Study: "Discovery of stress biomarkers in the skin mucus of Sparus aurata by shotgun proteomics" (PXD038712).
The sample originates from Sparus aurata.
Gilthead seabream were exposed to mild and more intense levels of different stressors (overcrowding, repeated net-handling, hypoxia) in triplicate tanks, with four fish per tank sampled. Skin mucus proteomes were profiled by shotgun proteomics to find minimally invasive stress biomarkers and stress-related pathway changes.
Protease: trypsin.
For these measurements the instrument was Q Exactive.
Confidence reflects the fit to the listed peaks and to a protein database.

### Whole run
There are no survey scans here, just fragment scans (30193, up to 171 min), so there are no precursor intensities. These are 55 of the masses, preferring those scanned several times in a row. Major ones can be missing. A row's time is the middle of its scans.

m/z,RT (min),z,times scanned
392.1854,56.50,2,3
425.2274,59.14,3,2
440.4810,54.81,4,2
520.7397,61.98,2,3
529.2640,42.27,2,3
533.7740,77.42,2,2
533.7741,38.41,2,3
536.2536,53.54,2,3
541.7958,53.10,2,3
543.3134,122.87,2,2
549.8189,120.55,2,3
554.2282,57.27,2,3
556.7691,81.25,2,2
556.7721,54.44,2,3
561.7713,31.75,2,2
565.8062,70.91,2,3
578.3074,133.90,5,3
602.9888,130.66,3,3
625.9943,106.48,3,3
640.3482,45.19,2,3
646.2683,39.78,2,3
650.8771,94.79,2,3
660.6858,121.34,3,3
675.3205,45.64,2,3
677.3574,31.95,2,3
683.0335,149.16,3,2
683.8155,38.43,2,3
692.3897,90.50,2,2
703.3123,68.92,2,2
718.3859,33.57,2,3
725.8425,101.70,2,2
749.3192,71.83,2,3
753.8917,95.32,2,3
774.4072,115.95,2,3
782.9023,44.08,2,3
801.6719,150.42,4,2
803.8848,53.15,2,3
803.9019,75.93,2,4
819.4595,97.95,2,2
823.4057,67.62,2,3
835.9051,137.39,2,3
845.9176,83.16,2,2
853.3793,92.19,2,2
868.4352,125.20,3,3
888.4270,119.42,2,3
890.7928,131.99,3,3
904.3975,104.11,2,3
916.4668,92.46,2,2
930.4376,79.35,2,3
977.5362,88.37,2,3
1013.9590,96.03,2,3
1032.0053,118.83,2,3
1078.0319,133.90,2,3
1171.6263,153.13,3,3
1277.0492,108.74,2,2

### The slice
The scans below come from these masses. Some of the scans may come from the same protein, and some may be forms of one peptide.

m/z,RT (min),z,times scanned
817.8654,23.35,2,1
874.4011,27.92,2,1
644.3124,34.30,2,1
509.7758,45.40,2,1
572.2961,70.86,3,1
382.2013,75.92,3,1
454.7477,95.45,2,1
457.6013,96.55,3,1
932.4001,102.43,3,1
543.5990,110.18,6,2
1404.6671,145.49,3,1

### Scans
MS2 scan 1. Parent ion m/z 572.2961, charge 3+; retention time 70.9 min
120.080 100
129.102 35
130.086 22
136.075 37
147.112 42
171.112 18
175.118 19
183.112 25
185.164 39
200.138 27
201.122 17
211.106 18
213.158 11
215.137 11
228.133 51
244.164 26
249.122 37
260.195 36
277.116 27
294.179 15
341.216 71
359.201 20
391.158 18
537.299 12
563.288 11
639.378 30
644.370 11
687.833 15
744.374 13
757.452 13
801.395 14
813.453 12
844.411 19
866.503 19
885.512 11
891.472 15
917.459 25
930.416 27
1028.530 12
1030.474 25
Peak labels:
y1 147.11
y2 260.20
y9 891.47
y10 1028.53
y13^2 687.83
y14^2 744.37
y15^2 801.40
b2 228.13
b3 341.22
y1-H2O 129.10
y1-NH3 130.09
b2-NH3 211.11
a2 200.14
Likeliest peptide: INLSC[+57.0215]VHSSSGVVDIK [90%]

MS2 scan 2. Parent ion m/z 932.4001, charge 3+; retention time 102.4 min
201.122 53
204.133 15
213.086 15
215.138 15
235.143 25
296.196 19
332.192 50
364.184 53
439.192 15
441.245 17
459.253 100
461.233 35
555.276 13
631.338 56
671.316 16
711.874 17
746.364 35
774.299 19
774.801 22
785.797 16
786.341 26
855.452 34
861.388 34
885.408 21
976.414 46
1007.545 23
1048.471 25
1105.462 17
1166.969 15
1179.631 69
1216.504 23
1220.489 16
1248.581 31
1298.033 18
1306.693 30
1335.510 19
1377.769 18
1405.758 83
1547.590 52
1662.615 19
Peak labels:
y4 332.19
y5 461.23
y7 631.34
y8 746.36
y9 861.39
y10 976.41
y11 1105.46
y12 1220.49
y13 1335.51
y15 1547.59
y15^2 774.30
y16 1662.62
y22^2 1166.97
y23^2 1216.50
y24^2 1298.03
b2 201.12
b3 364.18
b11 1248.58
int(DP) 213.09
int(HSVD) 439.19
y15^2 13C 774.80
Likeliest peptide: SLYVAEFHSVDPDDDEDDDGIEGGAK [99%]

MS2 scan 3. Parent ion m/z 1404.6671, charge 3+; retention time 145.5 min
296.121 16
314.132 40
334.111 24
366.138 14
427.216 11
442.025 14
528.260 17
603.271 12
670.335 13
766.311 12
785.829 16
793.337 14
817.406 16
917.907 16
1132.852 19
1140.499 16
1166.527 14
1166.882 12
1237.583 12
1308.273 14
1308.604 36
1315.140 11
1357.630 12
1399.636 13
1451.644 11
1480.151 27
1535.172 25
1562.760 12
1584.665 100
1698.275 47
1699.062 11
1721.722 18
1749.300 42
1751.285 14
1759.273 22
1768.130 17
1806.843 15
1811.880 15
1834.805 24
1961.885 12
Peak labels:
y6 766.31
y9 1140.50
y13 1584.67
y14 1721.72
y15 1834.81
y15^2 917.91
y29^2 1698.28
y34^3 1308.27
b6 603.27
b8 817.41
y26-NH3^2 1535.17
int(PDT-H2O) 296.12
int(PDT) 314.13
int(PDTL) 427.22
int(PDTLT) 528.26
y34^3 13C 1308.60
Likeliest peptide: AAFPDTLTPIVQGHTDELWGLDIHPSMEQFVTC[+57.0215]SQDR [60%]

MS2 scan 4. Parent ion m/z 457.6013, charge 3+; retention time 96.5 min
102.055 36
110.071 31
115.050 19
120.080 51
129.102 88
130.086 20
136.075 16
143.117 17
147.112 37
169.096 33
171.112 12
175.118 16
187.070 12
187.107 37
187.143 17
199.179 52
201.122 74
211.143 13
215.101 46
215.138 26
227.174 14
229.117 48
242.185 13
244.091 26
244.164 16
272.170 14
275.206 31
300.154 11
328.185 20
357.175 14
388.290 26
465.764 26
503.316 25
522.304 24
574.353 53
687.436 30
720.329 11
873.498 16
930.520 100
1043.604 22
Peak labels:
y1 147.11
y2 275.21
y3 388.29
y4 503.32
y5 574.35
y6 687.44
y8 873.50
y9 930.52
y9^2 465.76
y10 1043.60
y10^2 522.30
b2 215.10
b3 328.19
y1-H2O 129.10
y1-NH3 130.09
a2 187.11
int(GG) 115.05
int(LG-CO) 143.12
int(LG) 171.11
int(GE) 187.07
int(LL-CO) 199.18
int(DL-CO) 201.12
int(LL) 227.17
int(DL) 229.12
int(IK) 242.19
int(GGE) 244.09
int(GEL) 300.15
int(LGGE) 357.18
imm(E) 102.06
Likeliest peptide: VDLLGGELADIKK [99%]

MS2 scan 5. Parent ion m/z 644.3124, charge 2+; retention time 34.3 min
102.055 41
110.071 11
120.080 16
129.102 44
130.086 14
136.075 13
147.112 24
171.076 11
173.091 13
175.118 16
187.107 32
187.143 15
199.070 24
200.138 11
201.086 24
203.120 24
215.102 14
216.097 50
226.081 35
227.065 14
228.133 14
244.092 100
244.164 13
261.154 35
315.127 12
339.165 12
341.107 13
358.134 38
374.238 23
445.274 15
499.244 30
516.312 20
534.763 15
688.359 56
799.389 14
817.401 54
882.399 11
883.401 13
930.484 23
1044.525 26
Peak labels:
y1 147.11
y2 261.15
y3 374.24
y4 445.27
y5 516.31
y7 688.36
y8 817.40
y9 930.48
y10 1044.53
b2 244.09
b3 358.13
y1-H2O 129.10
y1-NH3 130.09
y8-H2O 799.39
b2-H2O 226.08
b2-NH3 227.07
b3-NH3 341.11
a2 216.10
int(NL-CO) 200.14
int(NL) 228.13
int(GDAA) 315.13
imm(E) 102.06
Likeliest peptide: NENLEGDAALNK [99%]

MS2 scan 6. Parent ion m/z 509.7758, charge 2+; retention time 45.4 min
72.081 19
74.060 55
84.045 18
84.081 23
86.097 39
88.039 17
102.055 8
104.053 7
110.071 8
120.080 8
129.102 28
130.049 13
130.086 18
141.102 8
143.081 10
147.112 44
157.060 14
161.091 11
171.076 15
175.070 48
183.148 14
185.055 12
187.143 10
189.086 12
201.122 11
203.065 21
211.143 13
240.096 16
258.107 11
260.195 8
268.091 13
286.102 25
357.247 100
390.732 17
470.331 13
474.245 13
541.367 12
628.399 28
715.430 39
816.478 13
Peak labels:
y1 147.11
y2 260.20
y3 357.25
y4 470.33
y5 541.37
y6 628.40
y7 715.43
y8 816.48
b2 203.07
y1-H2O 129.10
y1-NH3 130.09
b2-H2O 185.06
b3-H2O 286.10
a1 88.04
a2 175.07
int(ST-CO) 161.09
int(ST-H2O) 171.08
int(LP-CO) 183.15
int(ST) 189.09
int(LP) 211.14
imm(T) 74.06
imm(K-NH3) 84.08
imm(L/I) 86.10
Likeliest peptide: DSTSSALPLK [99%]

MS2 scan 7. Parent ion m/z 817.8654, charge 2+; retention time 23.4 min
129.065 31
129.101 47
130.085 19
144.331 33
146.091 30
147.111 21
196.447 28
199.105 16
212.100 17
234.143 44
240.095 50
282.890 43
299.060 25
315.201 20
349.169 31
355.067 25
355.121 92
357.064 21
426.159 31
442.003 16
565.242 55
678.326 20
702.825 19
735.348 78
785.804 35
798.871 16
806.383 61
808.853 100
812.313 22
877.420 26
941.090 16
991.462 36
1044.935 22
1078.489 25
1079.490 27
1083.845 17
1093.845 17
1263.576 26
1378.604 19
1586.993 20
Peak labels:
y1 147.11
y2 234.14
y3 349.17
y5 565.24
y6 678.33
y7 735.35
y8 806.38
y9 877.42
y10 991.46
y11 1078.49
y13 1263.58
y14 1378.60
y1-H2O 129.10
y1-NH3 130.09
b2-NH3 240.10
b3-NH3 355.12
b4-NH3 426.16
b8-NH3 812.31
prec-H2O^2 808.85
int(AG) 129.07
y11 13C 1079.49
Likeliest peptide: QQDANSNAAGLTDDSK [99%]

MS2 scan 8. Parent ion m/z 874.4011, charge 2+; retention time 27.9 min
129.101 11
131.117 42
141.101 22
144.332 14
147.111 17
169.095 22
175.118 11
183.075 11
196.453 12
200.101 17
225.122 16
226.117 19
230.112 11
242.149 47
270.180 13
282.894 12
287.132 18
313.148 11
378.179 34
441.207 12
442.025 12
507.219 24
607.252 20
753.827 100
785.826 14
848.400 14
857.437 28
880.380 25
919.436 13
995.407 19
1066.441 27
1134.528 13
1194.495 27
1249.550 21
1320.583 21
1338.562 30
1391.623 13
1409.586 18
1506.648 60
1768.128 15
Peak labels:
y1 147.11
y5 607.25
y8 880.38
y9 995.41
y10 1066.44
y12 1194.50
y14 1338.56
y15 1409.59
y16 1506.65
y16^2 753.83
b2 242.15
y1-H2O 129.10
b2-NH3 225.12
int(PA-CO) 141.10
int(PA) 169.10
int(GAA) 200.10
int(QP) 226.12
int(SGAA) 287.13
int(PAGS) 313.15
int(PAGSGA) 441.21
Likeliest peptide: LQPAGSGAADSSVSDEEK [99%]

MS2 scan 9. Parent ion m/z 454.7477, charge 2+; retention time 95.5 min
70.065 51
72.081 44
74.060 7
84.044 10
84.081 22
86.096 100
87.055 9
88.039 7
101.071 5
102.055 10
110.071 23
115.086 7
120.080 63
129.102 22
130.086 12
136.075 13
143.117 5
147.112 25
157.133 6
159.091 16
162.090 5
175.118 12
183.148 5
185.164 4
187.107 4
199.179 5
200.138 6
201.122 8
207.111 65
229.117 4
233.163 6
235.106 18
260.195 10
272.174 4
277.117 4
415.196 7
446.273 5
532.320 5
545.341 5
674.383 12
Peak labels:
y1 147.11
y2 260.20
y3 446.27
y4 545.34
y5 674.38
b2 235.11
y1-H2O 129.10
y1-NH3 130.09
a2 207.11
int(EV-CO) 201.12
int(EV) 229.12
int(FE) 277.12
int(EVW) 415.20
imm(V) 72.08
imm(E-H2O) 84.04
imm(K-NH3) 84.08
imm(L/I) 86.10
imm(E) 102.06
imm(F) 120.08
imm(W) 159.09
Likeliest peptide: SFEVWIK [99%]

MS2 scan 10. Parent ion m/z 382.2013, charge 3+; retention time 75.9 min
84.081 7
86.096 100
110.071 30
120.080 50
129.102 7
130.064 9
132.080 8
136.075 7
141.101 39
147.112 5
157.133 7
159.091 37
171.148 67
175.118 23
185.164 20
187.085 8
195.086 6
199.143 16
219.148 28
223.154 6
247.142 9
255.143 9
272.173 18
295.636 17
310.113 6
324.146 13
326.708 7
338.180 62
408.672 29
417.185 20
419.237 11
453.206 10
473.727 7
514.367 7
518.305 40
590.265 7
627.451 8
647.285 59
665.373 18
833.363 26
Peak labels:
y1 175.12
y2 338.18
y3 453.21
y4 590.27
y4^2 295.64
y5 647.29
y5^2 324.15
y6 833.36
y6^2 417.19
y7^2 473.73
b2 199.14
y6-NH3^2 408.67
a2 171.15
int(GH) 195.09
int(GHD) 310.11
imm(L/I) 86.10
imm(H) 110.07
imm(Y) 136.08
imm(W) 159.09
Likeliest peptide: VVLWGHDYR [99%]

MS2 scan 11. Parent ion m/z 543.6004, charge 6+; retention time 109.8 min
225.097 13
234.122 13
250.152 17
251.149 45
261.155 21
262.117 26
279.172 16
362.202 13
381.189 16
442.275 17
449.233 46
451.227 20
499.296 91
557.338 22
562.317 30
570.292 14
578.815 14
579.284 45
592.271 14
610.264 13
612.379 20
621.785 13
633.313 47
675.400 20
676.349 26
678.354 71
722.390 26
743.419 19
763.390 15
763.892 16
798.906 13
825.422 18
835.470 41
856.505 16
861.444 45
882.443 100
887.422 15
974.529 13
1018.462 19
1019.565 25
Peak labels:
y3 261.16
y4 362.20
y5 449.23
y6 562.32
y7 675.40
y12^2 633.31
y14^2 763.39
y15^2 798.91
y14^2 13C 763.89
Likeliest peptide: APSHEYGGHSSHVTNVAFLHDNSHLISTGGK [90%]
Likely also present: DASSIHYLMLPQVR/3 at m/z 543.95, with y4 499.30, y5 612.38, y6 743.42, y7 856.51, b8 887.42, b9 1018.46, y8 1019.57

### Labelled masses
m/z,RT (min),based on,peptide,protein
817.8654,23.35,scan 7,QQDANSNAAGLTDDSK,BIRC6
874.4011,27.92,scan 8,LQPAGSGAADSSVSDEEK,BIRC6
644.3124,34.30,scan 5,NENLEGDAALNK,SUGT1
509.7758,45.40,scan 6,DSTSSALPLK,evpla
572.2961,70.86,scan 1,INLSC[+57.0215]VHSSSGVVDIK,Ubiquitin-conjugating enzyme E2 variant 1 (A0A671TQ49)
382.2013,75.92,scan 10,VVLWGHDYR,EML2
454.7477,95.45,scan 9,SFEVWIK,SUGT1
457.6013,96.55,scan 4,VDLLGGELADIKK,evpla
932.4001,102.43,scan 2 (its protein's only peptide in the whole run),SLYVAEFHSVDPDDDEDDDGIEGGAK,ddx61 (rests on one peptide)
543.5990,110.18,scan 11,APSHEYGGHSSHVTNVAFLHDNSHLISTGGK,EML2
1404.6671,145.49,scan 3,AAFPDTLTPIVQGHTDELWGLDIHPSMEQFVTC[+57.0215]SQDR (uncertain),"EML2, if the peptide is right"

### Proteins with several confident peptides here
- Scans 4 and 6: 2 peptides of Envoplakin a (evpla, A0A671YGU6). These scans cover residues 460-472 and 576-585 of its 1991 residues.
- Scans 5 and 9: 2 peptides of SGT1 homolog, MIS12 kinetochore complex assembly cochaperone (SUGT1, A0A671WQ40). These scans cover residues 103-109 and 258-269 of its 323 residues.
- Scans 7 and 8: 2 peptides of Dual E2 ubiquitin-conjugating enzyme/E3 ubiquitin-protein ligase BIRC6 (BIRC6, A0A671VE82). These scans cover residues 3005-3022 and 3660-3675 of its 4967 residues.
- Scans 10 and 11: 2 peptides of EMAP like 2 (EML2, A0A671WED7). These scans cover residues 468-476 and 759-789 of its 799 residues. Scan 3 may belong here too.